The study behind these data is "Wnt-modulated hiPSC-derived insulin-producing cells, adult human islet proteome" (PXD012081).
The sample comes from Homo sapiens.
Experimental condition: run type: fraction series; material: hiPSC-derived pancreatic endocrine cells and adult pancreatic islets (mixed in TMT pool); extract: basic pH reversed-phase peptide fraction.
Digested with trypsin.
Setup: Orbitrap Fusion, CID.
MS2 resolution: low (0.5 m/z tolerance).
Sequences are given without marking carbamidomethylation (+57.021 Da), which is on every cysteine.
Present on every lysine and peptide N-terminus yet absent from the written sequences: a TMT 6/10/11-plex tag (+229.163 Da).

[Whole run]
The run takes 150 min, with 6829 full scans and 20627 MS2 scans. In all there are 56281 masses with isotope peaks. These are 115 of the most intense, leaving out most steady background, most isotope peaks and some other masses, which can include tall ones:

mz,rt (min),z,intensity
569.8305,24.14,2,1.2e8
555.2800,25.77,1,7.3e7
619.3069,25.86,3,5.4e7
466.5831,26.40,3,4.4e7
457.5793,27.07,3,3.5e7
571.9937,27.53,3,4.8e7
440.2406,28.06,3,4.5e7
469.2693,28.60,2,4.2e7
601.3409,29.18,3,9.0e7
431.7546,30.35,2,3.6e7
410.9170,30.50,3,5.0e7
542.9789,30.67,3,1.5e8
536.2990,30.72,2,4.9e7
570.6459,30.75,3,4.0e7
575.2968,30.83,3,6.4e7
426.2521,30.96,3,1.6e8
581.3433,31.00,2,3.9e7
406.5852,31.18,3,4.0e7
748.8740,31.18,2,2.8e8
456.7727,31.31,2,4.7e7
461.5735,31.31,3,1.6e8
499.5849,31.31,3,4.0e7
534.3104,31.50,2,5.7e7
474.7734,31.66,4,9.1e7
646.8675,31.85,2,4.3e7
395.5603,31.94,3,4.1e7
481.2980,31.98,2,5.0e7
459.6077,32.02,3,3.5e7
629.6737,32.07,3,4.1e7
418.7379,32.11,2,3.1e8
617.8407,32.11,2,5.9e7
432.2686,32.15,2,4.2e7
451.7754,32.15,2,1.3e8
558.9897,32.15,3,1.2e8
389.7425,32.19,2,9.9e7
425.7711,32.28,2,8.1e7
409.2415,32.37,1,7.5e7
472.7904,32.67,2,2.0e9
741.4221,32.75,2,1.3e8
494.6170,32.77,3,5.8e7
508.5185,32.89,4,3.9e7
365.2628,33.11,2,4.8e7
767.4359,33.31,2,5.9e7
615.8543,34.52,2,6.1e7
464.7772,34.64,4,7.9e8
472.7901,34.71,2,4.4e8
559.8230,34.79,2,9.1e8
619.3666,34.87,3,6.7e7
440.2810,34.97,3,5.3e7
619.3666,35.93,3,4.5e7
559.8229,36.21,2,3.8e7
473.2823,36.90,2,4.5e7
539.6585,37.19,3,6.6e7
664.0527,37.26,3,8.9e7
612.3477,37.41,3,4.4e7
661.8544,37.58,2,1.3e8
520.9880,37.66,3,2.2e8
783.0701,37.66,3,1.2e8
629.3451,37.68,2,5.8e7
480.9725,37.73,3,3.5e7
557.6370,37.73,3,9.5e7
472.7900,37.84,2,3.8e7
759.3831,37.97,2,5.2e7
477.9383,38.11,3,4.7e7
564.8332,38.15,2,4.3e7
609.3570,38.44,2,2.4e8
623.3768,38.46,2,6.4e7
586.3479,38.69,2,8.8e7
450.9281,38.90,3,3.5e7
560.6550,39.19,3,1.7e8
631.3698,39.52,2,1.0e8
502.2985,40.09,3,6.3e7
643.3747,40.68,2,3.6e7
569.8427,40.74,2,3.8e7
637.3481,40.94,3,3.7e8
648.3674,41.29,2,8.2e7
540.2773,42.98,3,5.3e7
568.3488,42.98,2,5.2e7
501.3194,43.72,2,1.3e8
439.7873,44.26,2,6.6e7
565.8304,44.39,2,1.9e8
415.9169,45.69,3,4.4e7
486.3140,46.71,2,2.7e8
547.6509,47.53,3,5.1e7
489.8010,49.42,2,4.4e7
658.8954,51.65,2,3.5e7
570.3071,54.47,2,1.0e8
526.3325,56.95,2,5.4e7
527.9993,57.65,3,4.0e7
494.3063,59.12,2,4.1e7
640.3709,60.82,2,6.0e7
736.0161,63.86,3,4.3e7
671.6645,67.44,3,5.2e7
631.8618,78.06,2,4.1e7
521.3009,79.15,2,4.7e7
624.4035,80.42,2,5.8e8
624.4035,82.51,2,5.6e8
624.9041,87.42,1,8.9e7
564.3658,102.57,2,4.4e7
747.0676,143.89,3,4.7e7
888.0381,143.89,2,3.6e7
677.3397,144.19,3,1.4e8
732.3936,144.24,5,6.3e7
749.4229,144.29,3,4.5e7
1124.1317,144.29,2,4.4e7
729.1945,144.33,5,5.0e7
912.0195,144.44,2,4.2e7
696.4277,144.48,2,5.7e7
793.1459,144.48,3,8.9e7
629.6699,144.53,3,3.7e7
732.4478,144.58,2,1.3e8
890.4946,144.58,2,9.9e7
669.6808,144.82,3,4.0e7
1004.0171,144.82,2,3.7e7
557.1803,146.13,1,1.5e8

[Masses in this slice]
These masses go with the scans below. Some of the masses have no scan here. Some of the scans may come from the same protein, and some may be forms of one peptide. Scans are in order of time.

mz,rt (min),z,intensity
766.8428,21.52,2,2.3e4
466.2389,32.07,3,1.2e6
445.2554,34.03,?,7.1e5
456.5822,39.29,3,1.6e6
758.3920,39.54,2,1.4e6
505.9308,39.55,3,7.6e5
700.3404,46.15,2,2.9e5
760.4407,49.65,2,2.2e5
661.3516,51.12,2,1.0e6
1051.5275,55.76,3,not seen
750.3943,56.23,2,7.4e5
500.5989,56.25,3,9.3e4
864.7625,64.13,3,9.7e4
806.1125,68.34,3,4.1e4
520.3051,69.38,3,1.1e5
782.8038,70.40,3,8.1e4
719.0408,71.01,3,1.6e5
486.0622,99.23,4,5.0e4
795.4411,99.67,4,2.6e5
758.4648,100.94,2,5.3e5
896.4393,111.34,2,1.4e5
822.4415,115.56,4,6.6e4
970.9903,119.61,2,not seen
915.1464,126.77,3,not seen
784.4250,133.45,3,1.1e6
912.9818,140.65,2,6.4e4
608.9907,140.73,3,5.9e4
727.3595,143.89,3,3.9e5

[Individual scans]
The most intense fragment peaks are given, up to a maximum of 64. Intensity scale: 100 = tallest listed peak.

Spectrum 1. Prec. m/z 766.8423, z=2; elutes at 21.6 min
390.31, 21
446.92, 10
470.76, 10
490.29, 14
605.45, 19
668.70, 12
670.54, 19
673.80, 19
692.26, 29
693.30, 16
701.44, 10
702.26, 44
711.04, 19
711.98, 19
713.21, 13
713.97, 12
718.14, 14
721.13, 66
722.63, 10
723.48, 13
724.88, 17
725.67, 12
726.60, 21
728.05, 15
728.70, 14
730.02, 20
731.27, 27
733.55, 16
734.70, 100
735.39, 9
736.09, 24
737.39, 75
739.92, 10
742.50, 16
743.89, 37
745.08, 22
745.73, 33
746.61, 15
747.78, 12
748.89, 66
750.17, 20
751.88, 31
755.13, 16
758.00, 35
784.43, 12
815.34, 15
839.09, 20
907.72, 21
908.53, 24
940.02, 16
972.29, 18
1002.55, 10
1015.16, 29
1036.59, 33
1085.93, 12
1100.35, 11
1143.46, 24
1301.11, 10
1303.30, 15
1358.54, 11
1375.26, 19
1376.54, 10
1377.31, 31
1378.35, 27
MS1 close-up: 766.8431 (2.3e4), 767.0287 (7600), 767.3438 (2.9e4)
Sequences that fit:
1) CGASSFTCSNGR, fairly confident, 90%
Source protein: Low-density lipoprotein receptor-related protein 2 (LRP2, P98164)
Explained peaks: 1143.46 = y11, 390.31 = b1, 605.45 = b4, 692.26 = b5, 1100.35 = b8, 1358.54 = b11, 490.29 = a3, 758.00 = p-H2O^2+, 693.30 = b5 iso1

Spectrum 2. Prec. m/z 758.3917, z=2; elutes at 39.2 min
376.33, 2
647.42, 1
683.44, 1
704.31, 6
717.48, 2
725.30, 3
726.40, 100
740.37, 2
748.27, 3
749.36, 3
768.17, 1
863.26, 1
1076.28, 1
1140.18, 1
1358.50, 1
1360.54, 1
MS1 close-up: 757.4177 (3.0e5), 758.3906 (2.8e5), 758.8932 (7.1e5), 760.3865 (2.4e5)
Sequences that fit:
1) FM[Oxidation]EDTAAEK, fairly confident, 90%
Source protein: Aminoacylase-1 (ACY1, Q03154)
Explained peaks: 376.33 = y1, 748.27 = y5, 768.17 = b4

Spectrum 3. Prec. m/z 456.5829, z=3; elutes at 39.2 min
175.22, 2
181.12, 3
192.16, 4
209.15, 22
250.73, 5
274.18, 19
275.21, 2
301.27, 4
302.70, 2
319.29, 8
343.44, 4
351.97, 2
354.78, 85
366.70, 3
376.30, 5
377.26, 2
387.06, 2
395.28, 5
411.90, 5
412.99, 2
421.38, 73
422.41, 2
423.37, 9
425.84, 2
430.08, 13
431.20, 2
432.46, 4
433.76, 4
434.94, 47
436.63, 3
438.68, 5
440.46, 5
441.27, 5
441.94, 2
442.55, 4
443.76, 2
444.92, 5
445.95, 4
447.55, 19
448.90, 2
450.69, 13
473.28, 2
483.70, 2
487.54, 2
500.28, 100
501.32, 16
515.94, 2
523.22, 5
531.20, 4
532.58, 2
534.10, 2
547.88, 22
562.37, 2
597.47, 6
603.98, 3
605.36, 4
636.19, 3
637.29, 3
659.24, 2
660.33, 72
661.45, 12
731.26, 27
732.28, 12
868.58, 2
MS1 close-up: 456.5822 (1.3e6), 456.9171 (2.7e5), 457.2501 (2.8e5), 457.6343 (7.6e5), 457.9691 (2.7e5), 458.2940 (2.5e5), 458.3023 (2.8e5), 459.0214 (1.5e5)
Sequences that fit:
1) AMLDAHPEVR, confident, 99%
Source protein: Protein-tyrosine sulfotransferase 2 (TPST2, O60704)
Explained peaks: 175.22 = y1, 274.18 = y2, 500.28 = y4, 637.29 = y5, 319.29 = y5^2+, 354.78 = y6^2+, 301.27 = b1, 660.33 = b4, 731.26 = b5, 868.58 = b6, 434.94 = b6^2+, 547.88 = b8^2+, 597.47 = b9^2+, 450.69 = p-H2O^3+, 501.32 = y4 iso1, 661.45 = b4 iso1, 732.28 = b5 iso1

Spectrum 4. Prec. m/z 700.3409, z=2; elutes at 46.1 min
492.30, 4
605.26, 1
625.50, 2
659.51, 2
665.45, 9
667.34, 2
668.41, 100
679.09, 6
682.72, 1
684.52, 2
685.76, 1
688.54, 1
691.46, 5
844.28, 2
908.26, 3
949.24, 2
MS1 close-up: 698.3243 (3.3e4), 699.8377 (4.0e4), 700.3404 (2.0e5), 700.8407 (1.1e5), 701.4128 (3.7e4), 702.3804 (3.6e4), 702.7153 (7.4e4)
Sequences that fit:
1) FDLSQEM[Oxidation]ER, fairly confident, 90%
Source protein: Ankyrin repeat domain-containing protein 13A (ANKRD13A, Q8IZ07)
Explained peaks: 908.26 = y7, 492.30 = b2, 691.46 = p-H2O^2+

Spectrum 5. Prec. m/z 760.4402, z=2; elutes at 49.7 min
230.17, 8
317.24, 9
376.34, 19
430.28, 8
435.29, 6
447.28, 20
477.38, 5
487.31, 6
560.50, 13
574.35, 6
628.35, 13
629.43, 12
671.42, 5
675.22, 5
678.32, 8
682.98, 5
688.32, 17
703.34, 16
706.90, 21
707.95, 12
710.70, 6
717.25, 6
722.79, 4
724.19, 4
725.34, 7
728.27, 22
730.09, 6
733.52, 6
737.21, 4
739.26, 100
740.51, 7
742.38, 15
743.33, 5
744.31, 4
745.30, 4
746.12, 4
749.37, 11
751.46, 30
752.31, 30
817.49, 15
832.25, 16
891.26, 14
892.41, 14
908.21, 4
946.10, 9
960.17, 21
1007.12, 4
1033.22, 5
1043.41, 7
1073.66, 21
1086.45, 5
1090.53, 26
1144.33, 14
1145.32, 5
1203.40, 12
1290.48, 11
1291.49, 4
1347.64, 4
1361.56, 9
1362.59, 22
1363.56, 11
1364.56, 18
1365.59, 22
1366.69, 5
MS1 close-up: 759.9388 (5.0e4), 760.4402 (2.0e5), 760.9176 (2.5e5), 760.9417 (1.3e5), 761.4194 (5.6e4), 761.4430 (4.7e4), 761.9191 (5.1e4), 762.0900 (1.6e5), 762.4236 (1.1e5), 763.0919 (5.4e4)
Sequences that fit:
1) SLGSEEQIAK, confident, 99%
Source protein: Peroxisomal acyl-coenzyme A oxidase 2 (ACOX2, Q99424)
Explained peaks: 376.34 = y1, 447.28 = y2, 560.50 = y3, 688.32 = y4, 817.49 = y5, 1090.53 = y8, 1203.40 = y9, 317.24 = b1, 430.28 = b2, 487.31 = b3, 574.35 = b4, 703.34 = b5, 832.25 = b6, 1073.66 = b8, 1144.33 = b9, 671.42 = y4-NH3, 751.46 = p-H2O^2+, 752.31 = p-NH3^2+, 1145.32 = b9 iso1

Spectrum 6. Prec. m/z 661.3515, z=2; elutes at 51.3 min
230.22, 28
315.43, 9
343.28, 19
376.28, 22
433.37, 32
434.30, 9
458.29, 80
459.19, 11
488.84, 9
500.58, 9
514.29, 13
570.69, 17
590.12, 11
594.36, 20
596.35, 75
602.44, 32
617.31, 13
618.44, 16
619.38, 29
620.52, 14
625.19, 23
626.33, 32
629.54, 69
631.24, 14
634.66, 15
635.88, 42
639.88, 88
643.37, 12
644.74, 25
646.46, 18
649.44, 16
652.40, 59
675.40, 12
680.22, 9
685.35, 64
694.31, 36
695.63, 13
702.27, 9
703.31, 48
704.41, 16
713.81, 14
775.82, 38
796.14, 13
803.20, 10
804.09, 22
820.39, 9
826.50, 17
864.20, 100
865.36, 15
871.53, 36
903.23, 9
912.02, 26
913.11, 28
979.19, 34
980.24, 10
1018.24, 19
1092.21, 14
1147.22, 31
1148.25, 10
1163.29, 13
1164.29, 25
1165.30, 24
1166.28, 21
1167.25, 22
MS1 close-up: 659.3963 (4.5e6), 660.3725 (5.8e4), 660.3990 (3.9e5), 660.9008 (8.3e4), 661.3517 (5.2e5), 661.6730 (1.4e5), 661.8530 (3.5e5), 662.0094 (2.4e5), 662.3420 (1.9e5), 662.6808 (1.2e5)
Sequences that fit:
1) LDGSTPAFER, confident, 99%
Source protein: Helicase ARIP4 (RAD54L2, Q9Y4B4)
Explained peaks: 619.38 = y5, 864.20 = y8, 979.19 = y9, 343.28 = b1, 458.29 = b2, 602.44 = b4, 703.31 = b5, 871.53 = b7, 685.35 = b5-H2O, 652.40 = p-H2O^2+, 459.19 = b2 iso1, 620.52 = y5 iso1, 704.41 = b5 iso1, 865.36 = y8 iso1, 980.24 = y9 iso1

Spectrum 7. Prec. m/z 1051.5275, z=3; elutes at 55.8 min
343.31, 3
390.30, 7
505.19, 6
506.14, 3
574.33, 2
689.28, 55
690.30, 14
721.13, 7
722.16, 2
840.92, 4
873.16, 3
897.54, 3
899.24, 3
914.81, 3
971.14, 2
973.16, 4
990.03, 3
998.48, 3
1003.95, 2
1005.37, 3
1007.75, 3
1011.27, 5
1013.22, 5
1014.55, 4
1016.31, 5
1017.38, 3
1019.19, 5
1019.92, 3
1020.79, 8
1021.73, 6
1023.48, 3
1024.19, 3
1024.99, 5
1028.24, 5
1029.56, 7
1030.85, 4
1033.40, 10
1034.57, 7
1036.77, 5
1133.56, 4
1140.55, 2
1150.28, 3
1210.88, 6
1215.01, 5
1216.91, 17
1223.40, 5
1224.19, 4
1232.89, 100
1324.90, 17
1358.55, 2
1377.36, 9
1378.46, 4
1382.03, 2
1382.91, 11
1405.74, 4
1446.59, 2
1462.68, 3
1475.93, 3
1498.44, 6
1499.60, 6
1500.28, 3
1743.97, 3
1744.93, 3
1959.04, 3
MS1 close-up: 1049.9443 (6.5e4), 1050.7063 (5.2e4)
Sequences that fit:
1) LSSGDPSTSPSLSQTTPSKDTDDQSR, fairly confident, 90%
Source protein: Protein phosphatase EYA3 (EYA3, Q99504)
Explained peaks: 390.30 = y3, 505.19 = y4, 1377.36 = y10, 1232.89 = y21^2+, 1405.74 = y25^2+, 343.31 = b1, 574.33 = b4, 689.28 = b5, 1358.55 = b12, 1216.91 = b20^2+, 1324.90 = b22^2+, 1382.03 = b23^2+, 1033.40 = a9, 506.14 = y4 iso1, 690.30 = b5 iso1, 1378.46 = y10 iso1

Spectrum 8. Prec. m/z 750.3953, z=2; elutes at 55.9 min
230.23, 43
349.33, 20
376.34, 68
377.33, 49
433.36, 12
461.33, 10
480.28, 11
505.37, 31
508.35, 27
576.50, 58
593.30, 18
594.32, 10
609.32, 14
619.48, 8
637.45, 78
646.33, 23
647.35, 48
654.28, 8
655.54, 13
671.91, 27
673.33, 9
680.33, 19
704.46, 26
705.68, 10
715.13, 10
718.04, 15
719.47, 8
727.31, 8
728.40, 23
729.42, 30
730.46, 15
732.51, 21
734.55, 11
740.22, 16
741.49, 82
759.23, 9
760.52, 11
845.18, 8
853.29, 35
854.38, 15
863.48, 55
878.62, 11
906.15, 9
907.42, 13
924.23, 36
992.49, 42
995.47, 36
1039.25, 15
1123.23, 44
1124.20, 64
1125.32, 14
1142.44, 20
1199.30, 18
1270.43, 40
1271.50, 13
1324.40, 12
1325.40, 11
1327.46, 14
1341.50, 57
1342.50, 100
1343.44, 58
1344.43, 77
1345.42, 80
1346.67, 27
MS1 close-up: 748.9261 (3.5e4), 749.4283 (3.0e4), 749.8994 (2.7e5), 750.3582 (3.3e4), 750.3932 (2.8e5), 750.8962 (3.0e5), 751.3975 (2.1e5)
Sequences that fit:
1) FMEDTAAEK, confident, 99%
Source protein: Aminoacylase-1 (ACY1, Q03154)
Explained peaks: 376.34 = y1, 505.37 = y2, 576.50 = y3, 647.35 = y4, 863.48 = y6, 992.49 = y7, 1123.23 = y8, 508.35 = b2, 637.45 = b3, 853.29 = b5, 924.23 = b6, 995.47 = b7, 619.48 = b3-H2O, 349.33 = a1, 480.28 = a2, 609.32 = a3, 741.49 = p-H2O^2+, 854.38 = b5 iso1

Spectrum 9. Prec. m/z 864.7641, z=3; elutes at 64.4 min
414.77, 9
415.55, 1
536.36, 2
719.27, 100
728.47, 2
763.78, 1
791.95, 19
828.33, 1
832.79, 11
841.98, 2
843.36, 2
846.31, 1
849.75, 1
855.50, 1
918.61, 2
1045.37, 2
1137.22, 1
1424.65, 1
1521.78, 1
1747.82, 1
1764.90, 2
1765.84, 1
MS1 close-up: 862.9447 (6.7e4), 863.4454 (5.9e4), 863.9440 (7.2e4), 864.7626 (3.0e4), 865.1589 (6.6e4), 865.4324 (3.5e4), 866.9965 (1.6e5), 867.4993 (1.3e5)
Sequences that fit:
1) MVRPN[Deamidated]QDGTLIASCSNDQTVR, tentative, 40%
Source protein: Platelet-activating factor acetylhydrolase IB subunit beta (PAFAH1B1, P43034), if the peptide is right
Explained peaks: 1521.78 = y14, 1764.90 = y16, 414.77 = b5^2+, 536.36 = b7^2+, 719.27 = b11-H2O^2+, 1765.84 = y16 iso1

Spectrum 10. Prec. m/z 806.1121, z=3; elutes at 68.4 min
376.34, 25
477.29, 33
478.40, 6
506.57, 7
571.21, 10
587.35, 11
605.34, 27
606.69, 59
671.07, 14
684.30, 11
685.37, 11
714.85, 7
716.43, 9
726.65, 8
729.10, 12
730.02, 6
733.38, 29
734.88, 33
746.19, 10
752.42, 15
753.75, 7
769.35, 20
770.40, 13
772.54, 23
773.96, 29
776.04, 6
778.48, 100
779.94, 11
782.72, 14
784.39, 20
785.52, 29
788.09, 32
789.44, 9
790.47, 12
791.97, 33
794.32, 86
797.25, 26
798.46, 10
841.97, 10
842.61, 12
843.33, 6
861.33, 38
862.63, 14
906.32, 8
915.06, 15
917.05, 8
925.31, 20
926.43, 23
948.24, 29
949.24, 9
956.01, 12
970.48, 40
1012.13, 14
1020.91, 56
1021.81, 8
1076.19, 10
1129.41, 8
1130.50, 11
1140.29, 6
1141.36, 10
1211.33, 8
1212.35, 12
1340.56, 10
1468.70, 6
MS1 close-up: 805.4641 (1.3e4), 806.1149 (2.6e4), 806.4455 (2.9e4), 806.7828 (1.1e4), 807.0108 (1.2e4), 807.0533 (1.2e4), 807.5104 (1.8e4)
Sequences that fit:
1) AAAQLLQSQ[Deamidated]AQQSGAQQTK, doubtful, 30%
2) AAAQ[Deamidated]LLQSQAQQSGAQQTK, doubtful, 25%
3) AAAQLLQSQAQ[Deamidated]QSGAQQTK, doubtful, 20%
4) AAAQLLQ[Deamidated]SQAQQSGAQQTK, doubtful, 15%
These differ only in where the modification sits.
Source protein: Septin-11 (SEPTIN11, Q9NVA2)
Explained peaks for the leading candidate: 376.34 = y1, 477.29 = y2, 605.34 = y3, 733.38 = y4, 861.33 = y6, 948.24 = y7, 746.19 = y12^2+, 684.30 = b5, 797.25 = b6, 925.31 = b7, 1141.36 = b9, 606.69 = b10^2+, 1340.56 = b11, 671.07 = b11^2+, 1468.70 = b12, 734.88 = b12^2+, 778.48 = b13^2+, 842.61 = b15^2+, 906.32 = b16^2+, 970.48 = b17^2+, 1020.91 = b18^2+, 587.35 = y3-H2O, 843.33 = y6-H2O, 1012.13 = b18-H2O^2+, 571.21 = b4 or b9^2+, 769.35 = b13-H2O^2+ or a6, 478.40 = y2 iso1, 949.24 = y7 iso1

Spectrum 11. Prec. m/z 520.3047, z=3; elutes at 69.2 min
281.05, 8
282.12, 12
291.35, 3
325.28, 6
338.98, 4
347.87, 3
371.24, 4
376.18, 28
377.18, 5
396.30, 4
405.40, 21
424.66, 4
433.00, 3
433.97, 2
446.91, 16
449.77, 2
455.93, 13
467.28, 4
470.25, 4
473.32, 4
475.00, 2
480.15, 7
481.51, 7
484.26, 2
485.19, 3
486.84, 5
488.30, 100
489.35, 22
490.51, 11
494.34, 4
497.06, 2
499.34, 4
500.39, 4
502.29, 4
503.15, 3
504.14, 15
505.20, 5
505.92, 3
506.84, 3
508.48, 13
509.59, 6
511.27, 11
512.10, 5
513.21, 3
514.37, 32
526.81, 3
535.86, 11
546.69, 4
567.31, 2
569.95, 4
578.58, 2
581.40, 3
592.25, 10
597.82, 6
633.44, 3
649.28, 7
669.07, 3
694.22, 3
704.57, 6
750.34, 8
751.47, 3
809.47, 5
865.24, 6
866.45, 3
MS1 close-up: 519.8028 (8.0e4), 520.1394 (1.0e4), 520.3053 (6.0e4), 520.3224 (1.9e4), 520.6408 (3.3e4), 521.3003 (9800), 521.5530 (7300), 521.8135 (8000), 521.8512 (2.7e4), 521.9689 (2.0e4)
Sequences that fit:
1) LHTLDTCLK, confident, 99%
Source protein: FAST kinase domain-containing protein 2, mitochondrial (FASTKD2, Q9NYY8)
Explained peaks: 376.18 = y1, 649.28 = y3, 750.34 = y4, 480.15 = b2, 581.40 = b3, 809.47 = b5, 405.40 = b5^2+, 455.93 = b6^2+, 535.86 = b7^2+, 592.25 = b8^2+, 446.91 = b6-H2O^2+, 514.37 = p-H2O^3+, 377.18 = y1 iso1, 751.47 = y4 iso1

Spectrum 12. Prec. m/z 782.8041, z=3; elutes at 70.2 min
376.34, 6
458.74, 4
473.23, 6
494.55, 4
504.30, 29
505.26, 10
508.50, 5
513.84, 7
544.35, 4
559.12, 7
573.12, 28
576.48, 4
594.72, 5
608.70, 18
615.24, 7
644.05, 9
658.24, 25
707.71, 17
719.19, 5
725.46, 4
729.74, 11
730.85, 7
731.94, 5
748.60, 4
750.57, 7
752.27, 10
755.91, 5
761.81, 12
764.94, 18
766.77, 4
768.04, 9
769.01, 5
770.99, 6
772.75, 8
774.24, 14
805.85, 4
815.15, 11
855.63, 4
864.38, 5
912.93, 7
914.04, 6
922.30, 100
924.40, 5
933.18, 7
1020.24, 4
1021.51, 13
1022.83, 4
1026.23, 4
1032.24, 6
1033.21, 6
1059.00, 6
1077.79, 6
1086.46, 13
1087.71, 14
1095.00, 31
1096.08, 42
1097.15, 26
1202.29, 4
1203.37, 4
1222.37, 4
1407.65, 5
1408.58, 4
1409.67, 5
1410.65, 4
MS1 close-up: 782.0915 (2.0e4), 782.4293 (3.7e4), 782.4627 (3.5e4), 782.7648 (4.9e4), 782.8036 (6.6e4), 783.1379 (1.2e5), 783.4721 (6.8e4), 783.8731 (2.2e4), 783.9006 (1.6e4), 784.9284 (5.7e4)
Sequences that fit:
1) KKAEAVVNTVDISER, confident, 99%
Source protein: pre-rRNA 2'-O-ribose RNA methyltransferase FTSJ3 (FTSJ3, Q8IY81)
Explained peaks: 504.30 = y4, 573.12 = b4^2+, 608.70 = b5^2+, 658.24 = b6^2+, 707.71 = b7^2+, 764.94 = b8^2+, 815.15 = b9^2+, 922.30 = b11^2+, 1086.46 = b14^2+, 505.26 = y4 iso1

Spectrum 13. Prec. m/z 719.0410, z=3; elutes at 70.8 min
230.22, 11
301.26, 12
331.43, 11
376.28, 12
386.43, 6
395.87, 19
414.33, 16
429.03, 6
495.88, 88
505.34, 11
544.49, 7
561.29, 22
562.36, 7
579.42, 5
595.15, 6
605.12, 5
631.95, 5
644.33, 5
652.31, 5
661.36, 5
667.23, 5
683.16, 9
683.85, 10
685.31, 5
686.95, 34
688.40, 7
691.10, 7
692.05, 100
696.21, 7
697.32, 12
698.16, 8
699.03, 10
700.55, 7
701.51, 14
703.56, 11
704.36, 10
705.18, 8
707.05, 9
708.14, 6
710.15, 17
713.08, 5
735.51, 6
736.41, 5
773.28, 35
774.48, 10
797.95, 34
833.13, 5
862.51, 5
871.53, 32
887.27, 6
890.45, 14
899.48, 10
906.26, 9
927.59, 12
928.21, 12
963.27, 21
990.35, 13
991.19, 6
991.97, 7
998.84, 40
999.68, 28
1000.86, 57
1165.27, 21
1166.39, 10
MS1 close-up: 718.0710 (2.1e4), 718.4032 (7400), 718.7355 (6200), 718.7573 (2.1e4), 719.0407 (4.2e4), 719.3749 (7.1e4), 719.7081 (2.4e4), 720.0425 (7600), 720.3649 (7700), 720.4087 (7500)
Sequences that fit:
1) AIFPDNYDAEEREK, confident, 99%
Source protein: Inactive ADP-ribosyltransferase ARH2 (ADPRHL1, Q8NDY3)
Explained peaks: 376.28 = y1, 505.34 = y2, 661.36 = y3, 331.43 = y3^2+, 395.87 = y4^2+, 990.35 = y6, 495.88 = y6^2+, 692.05 = y9^2+, 797.95 = y11^2+, 871.53 = y12^2+, 928.21 = y13^2+, 301.26 = b1, 414.33 = b2, 561.29 = b3, 773.28 = b5, 887.27 = b6, 890.45 = b13^2+, 644.33 = y3-NH3, 862.51 = y12-H2O^2+, 713.08 = p-H2O^3+, 562.36 = b3 iso1, 991.19 = y6 iso1

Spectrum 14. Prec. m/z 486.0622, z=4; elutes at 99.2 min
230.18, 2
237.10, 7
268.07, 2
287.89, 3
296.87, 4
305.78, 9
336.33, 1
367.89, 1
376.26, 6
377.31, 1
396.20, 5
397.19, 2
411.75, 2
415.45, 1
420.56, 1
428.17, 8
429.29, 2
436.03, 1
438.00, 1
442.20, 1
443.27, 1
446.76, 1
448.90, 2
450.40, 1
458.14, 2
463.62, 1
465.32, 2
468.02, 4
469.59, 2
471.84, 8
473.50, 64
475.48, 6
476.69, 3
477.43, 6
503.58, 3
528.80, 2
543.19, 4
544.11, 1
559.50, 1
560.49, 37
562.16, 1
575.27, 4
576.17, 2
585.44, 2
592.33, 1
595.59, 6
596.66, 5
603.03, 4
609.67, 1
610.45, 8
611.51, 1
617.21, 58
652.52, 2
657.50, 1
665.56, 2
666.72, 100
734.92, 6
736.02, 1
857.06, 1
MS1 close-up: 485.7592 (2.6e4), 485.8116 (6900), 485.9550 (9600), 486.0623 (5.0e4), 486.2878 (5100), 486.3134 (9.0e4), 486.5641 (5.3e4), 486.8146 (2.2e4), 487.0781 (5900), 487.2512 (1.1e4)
Sequences that fit:
1) KFGTINIVHPK, confident, 99%
Source protein: Phosphoserine aminotransferase (PSAT1, Q9Y617)
Explained peaks: 376.26 = y1, 473.50 = y2, 610.45 = y3, 305.78 = y3^2+, 503.58 = b5^2+, 560.49 = b6^2+, 617.21 = b7^2+, 666.72 = b8^2+, 377.31 = y1 iso1, 611.51 = y3 iso1

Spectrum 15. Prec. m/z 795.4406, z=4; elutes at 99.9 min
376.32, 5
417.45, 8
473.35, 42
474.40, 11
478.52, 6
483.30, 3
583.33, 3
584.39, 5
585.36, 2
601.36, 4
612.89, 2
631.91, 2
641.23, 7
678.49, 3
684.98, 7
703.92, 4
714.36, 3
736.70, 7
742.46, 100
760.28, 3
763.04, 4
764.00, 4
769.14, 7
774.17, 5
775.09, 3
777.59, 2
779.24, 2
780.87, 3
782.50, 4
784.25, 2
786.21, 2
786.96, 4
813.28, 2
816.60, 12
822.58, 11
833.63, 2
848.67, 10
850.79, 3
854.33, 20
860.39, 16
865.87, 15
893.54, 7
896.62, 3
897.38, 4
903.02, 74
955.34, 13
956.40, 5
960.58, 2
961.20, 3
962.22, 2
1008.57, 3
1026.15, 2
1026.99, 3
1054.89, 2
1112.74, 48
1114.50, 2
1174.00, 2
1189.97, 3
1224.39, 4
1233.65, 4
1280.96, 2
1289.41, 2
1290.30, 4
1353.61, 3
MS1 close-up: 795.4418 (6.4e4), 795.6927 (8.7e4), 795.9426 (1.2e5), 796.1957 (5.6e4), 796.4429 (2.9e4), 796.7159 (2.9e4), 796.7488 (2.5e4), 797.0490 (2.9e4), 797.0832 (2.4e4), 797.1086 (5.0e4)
Sequences that fit:
1) MKDVYEKNPQMGDPGSLQPK, confident, 99%
Source protein: Formin-binding protein 1-like (FNBP1L, Q5T0N5)
Explained peaks: 376.32 = y1, 473.35 = y2, 601.36 = y3, 714.36 = y4, 955.34 = y7, 742.46 = y12^2+, 833.63 = b3, 417.45 = b3^2+, 848.67 = b8^2+, 961.20 = b10^2+, 1112.74 = b13^2+, 822.58 = b16^3+, 860.39 = b17^3+, 903.02 = b18^3+, 583.33 = y3-H2O, 584.39 = y3-NH3, 854.33 = b17-H2O^3+, 816.60 = b16-H2O^3+ or b3-NH3, 474.40 = y2 iso1, 585.36 = y3-NH3 iso1, 956.40 = y7 iso1

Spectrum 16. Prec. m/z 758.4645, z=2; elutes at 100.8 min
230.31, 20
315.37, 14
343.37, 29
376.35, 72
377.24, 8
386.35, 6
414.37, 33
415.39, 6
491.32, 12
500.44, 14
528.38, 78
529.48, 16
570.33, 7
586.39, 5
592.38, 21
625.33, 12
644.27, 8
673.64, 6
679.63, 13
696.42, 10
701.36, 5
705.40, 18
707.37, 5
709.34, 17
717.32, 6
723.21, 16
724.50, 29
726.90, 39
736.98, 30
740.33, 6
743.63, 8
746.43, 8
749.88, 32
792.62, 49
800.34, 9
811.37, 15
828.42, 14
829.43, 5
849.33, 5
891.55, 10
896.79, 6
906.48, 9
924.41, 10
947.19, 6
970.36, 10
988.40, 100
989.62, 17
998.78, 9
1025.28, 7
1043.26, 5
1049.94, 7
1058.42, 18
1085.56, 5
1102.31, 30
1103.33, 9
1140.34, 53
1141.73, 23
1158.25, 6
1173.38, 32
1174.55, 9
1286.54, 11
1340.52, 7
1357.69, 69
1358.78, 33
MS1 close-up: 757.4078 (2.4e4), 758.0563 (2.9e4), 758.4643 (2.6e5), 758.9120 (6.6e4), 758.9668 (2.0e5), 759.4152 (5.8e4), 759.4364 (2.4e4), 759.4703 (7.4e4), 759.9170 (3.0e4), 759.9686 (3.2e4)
Sequences that fit:
1) LANPVSLTDK, confident, 99%
Source protein: Chymotrypsin-like elastase family member 2A (CELA2A, P08217) (or a close relative)
Explained peaks: 376.35 = y1, 491.32 = y2, 592.38 = y3, 705.40 = y4, 792.62 = y5, 891.55 = y6, 988.40 = y7, 1102.31 = y8, 1173.38 = y9, 343.37 = b1, 414.37 = b2, 528.38 = b3, 625.33 = b4, 724.50 = b5, 811.37 = b6, 924.41 = b7, 1085.56 = y8-NH3, 707.37 = b5-NH3, 906.48 = b7-H2O, 315.37 = a1, 386.35 = a2, 500.44 = a3, 749.88 = p-H2O^2+, 377.24 = y1 iso1, 415.39 = b2 iso1, 529.48 = b3 iso1, 1103.33 = y8 iso1, 1174.55 = y9 iso1

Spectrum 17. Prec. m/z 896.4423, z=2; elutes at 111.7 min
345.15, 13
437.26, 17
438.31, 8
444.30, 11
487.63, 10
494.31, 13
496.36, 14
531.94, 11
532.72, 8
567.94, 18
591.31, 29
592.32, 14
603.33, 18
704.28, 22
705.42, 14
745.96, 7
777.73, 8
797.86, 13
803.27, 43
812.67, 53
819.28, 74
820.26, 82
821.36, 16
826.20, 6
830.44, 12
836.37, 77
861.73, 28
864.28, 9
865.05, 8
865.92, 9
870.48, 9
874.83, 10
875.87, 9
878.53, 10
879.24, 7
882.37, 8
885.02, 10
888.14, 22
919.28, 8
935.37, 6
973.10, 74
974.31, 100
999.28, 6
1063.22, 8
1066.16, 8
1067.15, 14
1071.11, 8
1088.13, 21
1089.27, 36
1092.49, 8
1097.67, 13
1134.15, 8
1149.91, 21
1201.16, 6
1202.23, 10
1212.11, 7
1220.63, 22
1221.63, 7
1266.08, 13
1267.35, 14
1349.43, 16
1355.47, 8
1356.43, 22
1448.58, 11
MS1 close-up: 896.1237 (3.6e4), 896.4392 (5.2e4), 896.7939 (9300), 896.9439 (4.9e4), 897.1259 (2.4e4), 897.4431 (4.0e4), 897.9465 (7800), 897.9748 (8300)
Sequences that fit:
1) DVFLN[Deamidated]GSYNDYVR, leaning, 75%
2) DVFLNGSYN[Deamidated]DYVR, doubtful, 20%
These differ only in where the modification sits.
Source protein: YTH domain-containing protein 1 (YTHDC1, Q96MU7)
Explained peaks for the leading candidate: 437.26 = y3, 973.10 = y8, 1088.13 = y9, 345.15 = b1, 444.30 = b2, 591.31 = b3, 704.28 = b4, 819.28 = b5, 1355.47 = b10, 1071.11 = y9-NH3, 935.37 = a7, 888.14 = p-NH3^2+, 592.32 = b3 iso1

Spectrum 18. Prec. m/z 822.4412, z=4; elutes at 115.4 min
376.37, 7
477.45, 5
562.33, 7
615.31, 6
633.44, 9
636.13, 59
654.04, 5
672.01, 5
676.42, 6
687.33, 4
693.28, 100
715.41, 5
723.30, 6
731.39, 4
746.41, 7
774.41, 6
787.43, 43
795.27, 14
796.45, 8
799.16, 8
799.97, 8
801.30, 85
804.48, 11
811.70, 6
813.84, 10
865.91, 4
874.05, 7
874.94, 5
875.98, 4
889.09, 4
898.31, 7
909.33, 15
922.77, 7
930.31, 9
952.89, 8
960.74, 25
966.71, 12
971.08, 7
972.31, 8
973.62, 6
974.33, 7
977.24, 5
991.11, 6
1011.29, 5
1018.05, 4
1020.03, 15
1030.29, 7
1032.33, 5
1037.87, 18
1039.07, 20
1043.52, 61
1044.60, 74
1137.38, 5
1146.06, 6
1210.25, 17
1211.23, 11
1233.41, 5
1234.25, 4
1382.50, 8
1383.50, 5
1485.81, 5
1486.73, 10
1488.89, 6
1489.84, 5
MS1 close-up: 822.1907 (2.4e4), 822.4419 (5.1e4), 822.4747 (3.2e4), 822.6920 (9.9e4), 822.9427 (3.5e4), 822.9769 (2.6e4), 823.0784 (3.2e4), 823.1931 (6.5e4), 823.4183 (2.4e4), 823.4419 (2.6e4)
Sequences that fit:
1) CMTTVSWDGDKLQCVQKGEK, confident, 99%
Source protein: Retinol-binding protein 1 (RBP1, P09455)
Explained peaks: 376.37 = y1, 562.33 = y3, 774.41 = y9^2+, 636.13 = y10^3+, 1039.07 = y12^2+, 693.28 = y12^3+, 966.71 = y19^3+, 723.30 = b4, 909.33 = b6, 1210.25 = b8, 1382.50 = b10, 991.11 = b13^2+, 804.48 = b5-H2O, 1211.23 = b8 iso1, 1383.50 = b10 iso1

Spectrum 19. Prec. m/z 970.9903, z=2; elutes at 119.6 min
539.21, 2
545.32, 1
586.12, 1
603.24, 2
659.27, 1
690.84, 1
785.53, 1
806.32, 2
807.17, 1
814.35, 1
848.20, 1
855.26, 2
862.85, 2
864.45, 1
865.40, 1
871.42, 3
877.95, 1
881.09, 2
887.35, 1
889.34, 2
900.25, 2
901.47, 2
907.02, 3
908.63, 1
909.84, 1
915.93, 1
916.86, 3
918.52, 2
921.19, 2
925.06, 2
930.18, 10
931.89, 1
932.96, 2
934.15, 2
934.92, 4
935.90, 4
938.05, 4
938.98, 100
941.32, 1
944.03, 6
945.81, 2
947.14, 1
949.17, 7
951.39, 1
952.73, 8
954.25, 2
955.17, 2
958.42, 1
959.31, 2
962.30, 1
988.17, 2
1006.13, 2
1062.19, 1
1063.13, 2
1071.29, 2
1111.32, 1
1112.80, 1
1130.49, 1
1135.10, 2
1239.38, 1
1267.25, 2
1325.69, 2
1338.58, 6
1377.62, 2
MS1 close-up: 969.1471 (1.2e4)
Sequences that fit:
1) DVTNFTVGGFAPM[Oxidation]SPR, fairly confident, 90%
Source protein: Transcription elongation factor SPT5 (SUPT5H, O00267)
Explained peaks: 806.32 = b5, 1006.13 = b7, 1267.25 = b10, 1338.58 = b11, 988.17 = b7-H2O, 807.17 = b5 iso1

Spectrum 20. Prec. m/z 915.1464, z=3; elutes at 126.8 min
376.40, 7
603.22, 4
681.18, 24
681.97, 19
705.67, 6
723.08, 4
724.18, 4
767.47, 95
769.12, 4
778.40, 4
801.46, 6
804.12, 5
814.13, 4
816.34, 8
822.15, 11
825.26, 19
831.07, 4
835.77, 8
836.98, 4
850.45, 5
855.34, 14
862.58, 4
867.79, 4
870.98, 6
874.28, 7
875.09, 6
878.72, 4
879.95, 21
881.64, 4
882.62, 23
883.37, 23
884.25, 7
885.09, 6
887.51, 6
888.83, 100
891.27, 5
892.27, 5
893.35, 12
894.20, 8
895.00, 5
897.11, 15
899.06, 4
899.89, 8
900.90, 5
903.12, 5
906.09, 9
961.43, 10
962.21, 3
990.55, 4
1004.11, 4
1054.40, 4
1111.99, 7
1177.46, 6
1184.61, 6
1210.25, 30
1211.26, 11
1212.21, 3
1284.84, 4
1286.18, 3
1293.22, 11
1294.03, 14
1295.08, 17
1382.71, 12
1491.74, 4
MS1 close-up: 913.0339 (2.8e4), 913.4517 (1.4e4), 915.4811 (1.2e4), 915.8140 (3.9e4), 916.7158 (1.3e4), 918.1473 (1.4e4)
Relative to scan 18, the neutral mass is about 543.32 Da lighter. The peaks in common include that scan's b4 and b8. Shifted by that mass, divided by the ion's charge: scan 18's y12^2+ to 767.47 (y9^2+ here).
Sequences that fit:
1) CMTTVSWDGDKLQCVQK, confident, 99%
Source protein: Retinol-binding protein 1 (RBP1, P09455)
Explained peaks: 603.22 = y3, 681.18 = y7^2+, 767.47 = y9^2+, 825.26 = y10^2+, 961.43 = y12^2+, 1177.46 = y16^2+, 723.08 = b4, 822.15 = b5, 1210.25 = b8, 1184.61 = b16^2+, 874.28 = y5-NH3, 804.12 = b5-H2O, 816.34 = y10-NH3^2+ or y10-H2O^2+, 1211.26 = b8 iso1

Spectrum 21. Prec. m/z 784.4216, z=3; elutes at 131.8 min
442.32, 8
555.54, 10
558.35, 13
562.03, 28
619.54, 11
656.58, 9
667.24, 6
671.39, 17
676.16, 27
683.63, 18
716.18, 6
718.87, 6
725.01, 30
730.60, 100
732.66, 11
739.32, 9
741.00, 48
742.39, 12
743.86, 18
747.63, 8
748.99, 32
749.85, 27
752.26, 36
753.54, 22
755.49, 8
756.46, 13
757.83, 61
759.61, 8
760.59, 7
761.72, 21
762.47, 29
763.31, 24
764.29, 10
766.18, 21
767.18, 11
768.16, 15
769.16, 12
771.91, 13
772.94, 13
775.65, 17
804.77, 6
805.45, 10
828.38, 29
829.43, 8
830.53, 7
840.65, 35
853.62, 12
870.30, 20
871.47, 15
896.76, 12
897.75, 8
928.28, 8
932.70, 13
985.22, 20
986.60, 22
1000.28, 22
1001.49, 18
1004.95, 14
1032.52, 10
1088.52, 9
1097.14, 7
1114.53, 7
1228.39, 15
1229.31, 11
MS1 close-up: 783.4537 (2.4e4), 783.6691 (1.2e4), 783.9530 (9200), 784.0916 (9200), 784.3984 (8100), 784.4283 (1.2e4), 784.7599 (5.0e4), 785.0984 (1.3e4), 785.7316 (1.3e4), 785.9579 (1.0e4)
Sequences that fit:
1) IVITGDGDIDHDQALAQAIR as its M+1 isotope, tentative, 40%
2) IVITGDGDIDHDQ[Deamidated]ALAQAIR, tentative, 40%
Either deamidation, or the instrument picked a heavier isotope.
Source protein: Band 4.1-like protein 2 (EPB41L2, O43491)
Explained peaks for the leading candidate: 558.35 = y5, 671.39 = y6, 742.39 = y7, 870.30 = y8, 985.22 = y9, 562.03 = y10^2+, 619.54 = y11^2+, 676.16 = y12^2+, 761.72 = y14^2+, 442.32 = b2, 828.38 = b6, 1000.28 = b8, 1228.39 = b10, 741.00 = b12^2+, 804.77 = b13^2+, 840.65 = b14^2+, 896.76 = b15^2+, 932.70 = b16^2+, 1088.52 = b19^2+, 829.43 = b6 iso1, 1229.31 = b10 iso1

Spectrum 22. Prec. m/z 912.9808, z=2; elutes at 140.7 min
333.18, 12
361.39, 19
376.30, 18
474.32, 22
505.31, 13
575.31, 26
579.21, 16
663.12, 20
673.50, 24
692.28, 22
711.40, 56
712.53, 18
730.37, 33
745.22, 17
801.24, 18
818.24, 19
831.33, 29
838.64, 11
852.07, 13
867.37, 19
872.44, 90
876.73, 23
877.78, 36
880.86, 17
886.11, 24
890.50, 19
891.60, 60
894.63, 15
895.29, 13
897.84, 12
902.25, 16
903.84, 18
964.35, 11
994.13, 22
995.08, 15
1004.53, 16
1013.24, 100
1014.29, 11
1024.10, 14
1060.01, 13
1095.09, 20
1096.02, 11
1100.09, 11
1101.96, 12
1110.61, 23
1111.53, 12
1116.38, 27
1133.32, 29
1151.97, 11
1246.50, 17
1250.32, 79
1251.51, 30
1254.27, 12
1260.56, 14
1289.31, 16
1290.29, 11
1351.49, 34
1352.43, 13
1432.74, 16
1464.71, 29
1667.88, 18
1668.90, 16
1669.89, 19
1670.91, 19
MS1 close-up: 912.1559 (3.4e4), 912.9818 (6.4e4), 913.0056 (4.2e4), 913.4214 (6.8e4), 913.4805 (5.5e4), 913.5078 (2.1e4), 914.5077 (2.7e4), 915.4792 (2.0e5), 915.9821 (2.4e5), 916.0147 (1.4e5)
Sequences that fit:
1) MITPEYLQSVCVR, fairly confident, 90%
Source protein: LisH domain-containing protein ARMC9 (ARMC9, Q7Z3E5)
Explained peaks: 1250.32 = y10, 1351.49 = y11, 1464.71 = y12, 361.39 = b1, 474.32 = b2, 575.31 = b3, 801.24 = b5, 964.35 = b6, 333.18 = a1, 903.84 = p-H2O^2+, 1251.51 = y10 iso1, 1352.43 = y11 iso1

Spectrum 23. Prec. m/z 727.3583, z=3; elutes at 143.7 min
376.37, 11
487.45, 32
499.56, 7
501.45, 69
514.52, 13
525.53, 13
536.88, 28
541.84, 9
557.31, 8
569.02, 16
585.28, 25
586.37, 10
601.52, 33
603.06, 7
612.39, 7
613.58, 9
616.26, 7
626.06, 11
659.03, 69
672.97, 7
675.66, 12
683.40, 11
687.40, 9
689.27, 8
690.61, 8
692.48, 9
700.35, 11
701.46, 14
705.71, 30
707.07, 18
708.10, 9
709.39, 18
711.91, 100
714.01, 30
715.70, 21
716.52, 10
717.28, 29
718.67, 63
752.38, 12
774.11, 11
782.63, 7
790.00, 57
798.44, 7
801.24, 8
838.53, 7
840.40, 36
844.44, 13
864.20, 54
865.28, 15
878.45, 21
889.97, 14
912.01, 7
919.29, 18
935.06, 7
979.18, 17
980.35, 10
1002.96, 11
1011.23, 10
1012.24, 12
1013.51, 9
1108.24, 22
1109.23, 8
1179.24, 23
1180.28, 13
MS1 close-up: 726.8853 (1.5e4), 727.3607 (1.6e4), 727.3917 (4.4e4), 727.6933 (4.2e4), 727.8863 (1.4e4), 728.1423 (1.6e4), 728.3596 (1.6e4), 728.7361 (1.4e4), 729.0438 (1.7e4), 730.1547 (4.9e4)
Sequences that fit:
1) DVICFHAEDFTDVVQR, confident, 99%
Source protein: Lysine-specific demethylase 9 (RSBN1, Q5VWQ0)
Explained peaks: 616.26 = y5, 979.18 = y8, 1108.24 = y9, 1179.24 = y10, 541.84 = y13^3+, 557.31 = b3, 536.88 = b7^2+, 601.52 = b8^2+, 782.63 = b11^2+, 840.40 = b12^2+, 889.97 = b13^2+, 501.45 = b6^2+ or y4, 659.03 = y11^2+ or b9^2+, 717.28 = y6 or b4, 864.20 = y7 or b5, 980.35 = y8 iso1, 1109.23 = y9 iso1, 1180.28 = y10 iso1

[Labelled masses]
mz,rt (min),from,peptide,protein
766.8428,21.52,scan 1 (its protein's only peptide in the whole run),CGASSFTCSNGR,LRP2 (rests on one peptide)
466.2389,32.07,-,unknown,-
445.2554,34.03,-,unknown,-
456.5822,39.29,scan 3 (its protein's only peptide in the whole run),AMLDAHPEVR,TPST2 (rests on one peptide)
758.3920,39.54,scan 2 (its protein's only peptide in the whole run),FM[Oxidation]EDTAAEK,ACY1 (rests on one peptide)
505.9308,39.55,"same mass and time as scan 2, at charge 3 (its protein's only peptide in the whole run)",FM[Oxidation]EDTAAEK,ACY1 (rests on one peptide)
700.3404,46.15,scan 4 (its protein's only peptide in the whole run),FDLSQEM[Oxidation]ER,ANKRD13A (rests on one peptide)
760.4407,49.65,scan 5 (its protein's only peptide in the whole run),SLGSEEQIAK,ACOX2 (rests on one peptide)
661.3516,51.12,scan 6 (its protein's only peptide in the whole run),LDGSTPAFER,RAD54L2 (rests on one peptide)
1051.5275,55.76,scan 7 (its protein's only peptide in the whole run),LSSGDPSTSPSLSQTTPSKDTDDQSR,EYA3 (rests on one peptide)
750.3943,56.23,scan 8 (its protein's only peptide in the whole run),FMEDTAAEK,ACY1 (rests on one peptide)
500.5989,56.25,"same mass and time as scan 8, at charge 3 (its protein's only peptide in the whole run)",FMEDTAAEK,ACY1 (rests on one peptide)
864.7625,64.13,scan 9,MVRPN[Deamidated]QDGTLIASCSNDQTVR (only a guess),"PAFAH1B1, if the peptide is right"
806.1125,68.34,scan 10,AAAQLLQSQ[Deamidated]AQQSGAQQTK (site uncertain),SEPTIN11
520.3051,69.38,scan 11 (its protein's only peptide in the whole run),LHTLDTCLK,FASTKD2 (rests on one peptide)
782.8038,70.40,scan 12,KKAEAVVNTVDISER,FTSJ3
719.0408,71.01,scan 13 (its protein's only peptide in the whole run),AIFPDNYDAEEREK,ADPRHL1 (rests on one peptide)
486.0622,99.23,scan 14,KFGTINIVHPK,PSAT1
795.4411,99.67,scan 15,MKDVYEKNPQMGDPGSLQPK,FNBP1L
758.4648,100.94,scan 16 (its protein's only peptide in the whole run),LANPVSLTDK,CELA2A (or a close relative) (rests on one peptide)
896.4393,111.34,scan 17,DVFLN[Deamidated]GSYNDYVR (site uncertain),YTHDC1
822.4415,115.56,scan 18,CMTTVSWDGDKLQCVQKGEK,RBP1
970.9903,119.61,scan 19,DVTNFTVGGFAPM[Oxidation]SPR,SUPT5H
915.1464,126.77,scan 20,CMTTVSWDGDKLQCVQK,RBP1
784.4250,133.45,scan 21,IVITGDGDIDHDQALAQAIR as its M+1 isotope (uncertain),EPB41L2
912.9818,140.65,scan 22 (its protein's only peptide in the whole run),MITPEYLQSVCVR,ARMC9 (rests on one peptide)
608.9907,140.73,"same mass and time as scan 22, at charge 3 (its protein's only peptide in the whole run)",MITPEYLQSVCVR,ARMC9 (rests on one peptide)
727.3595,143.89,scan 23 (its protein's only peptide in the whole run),DVICFHAEDFTDVVQR,RSBN1 (rests on one peptide)

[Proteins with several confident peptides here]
- Scans 18 and 20: 2 peptides of Retinol-binding protein 1 (RBP1, P09455). These scans cover residues 83-102 of its 135 residues.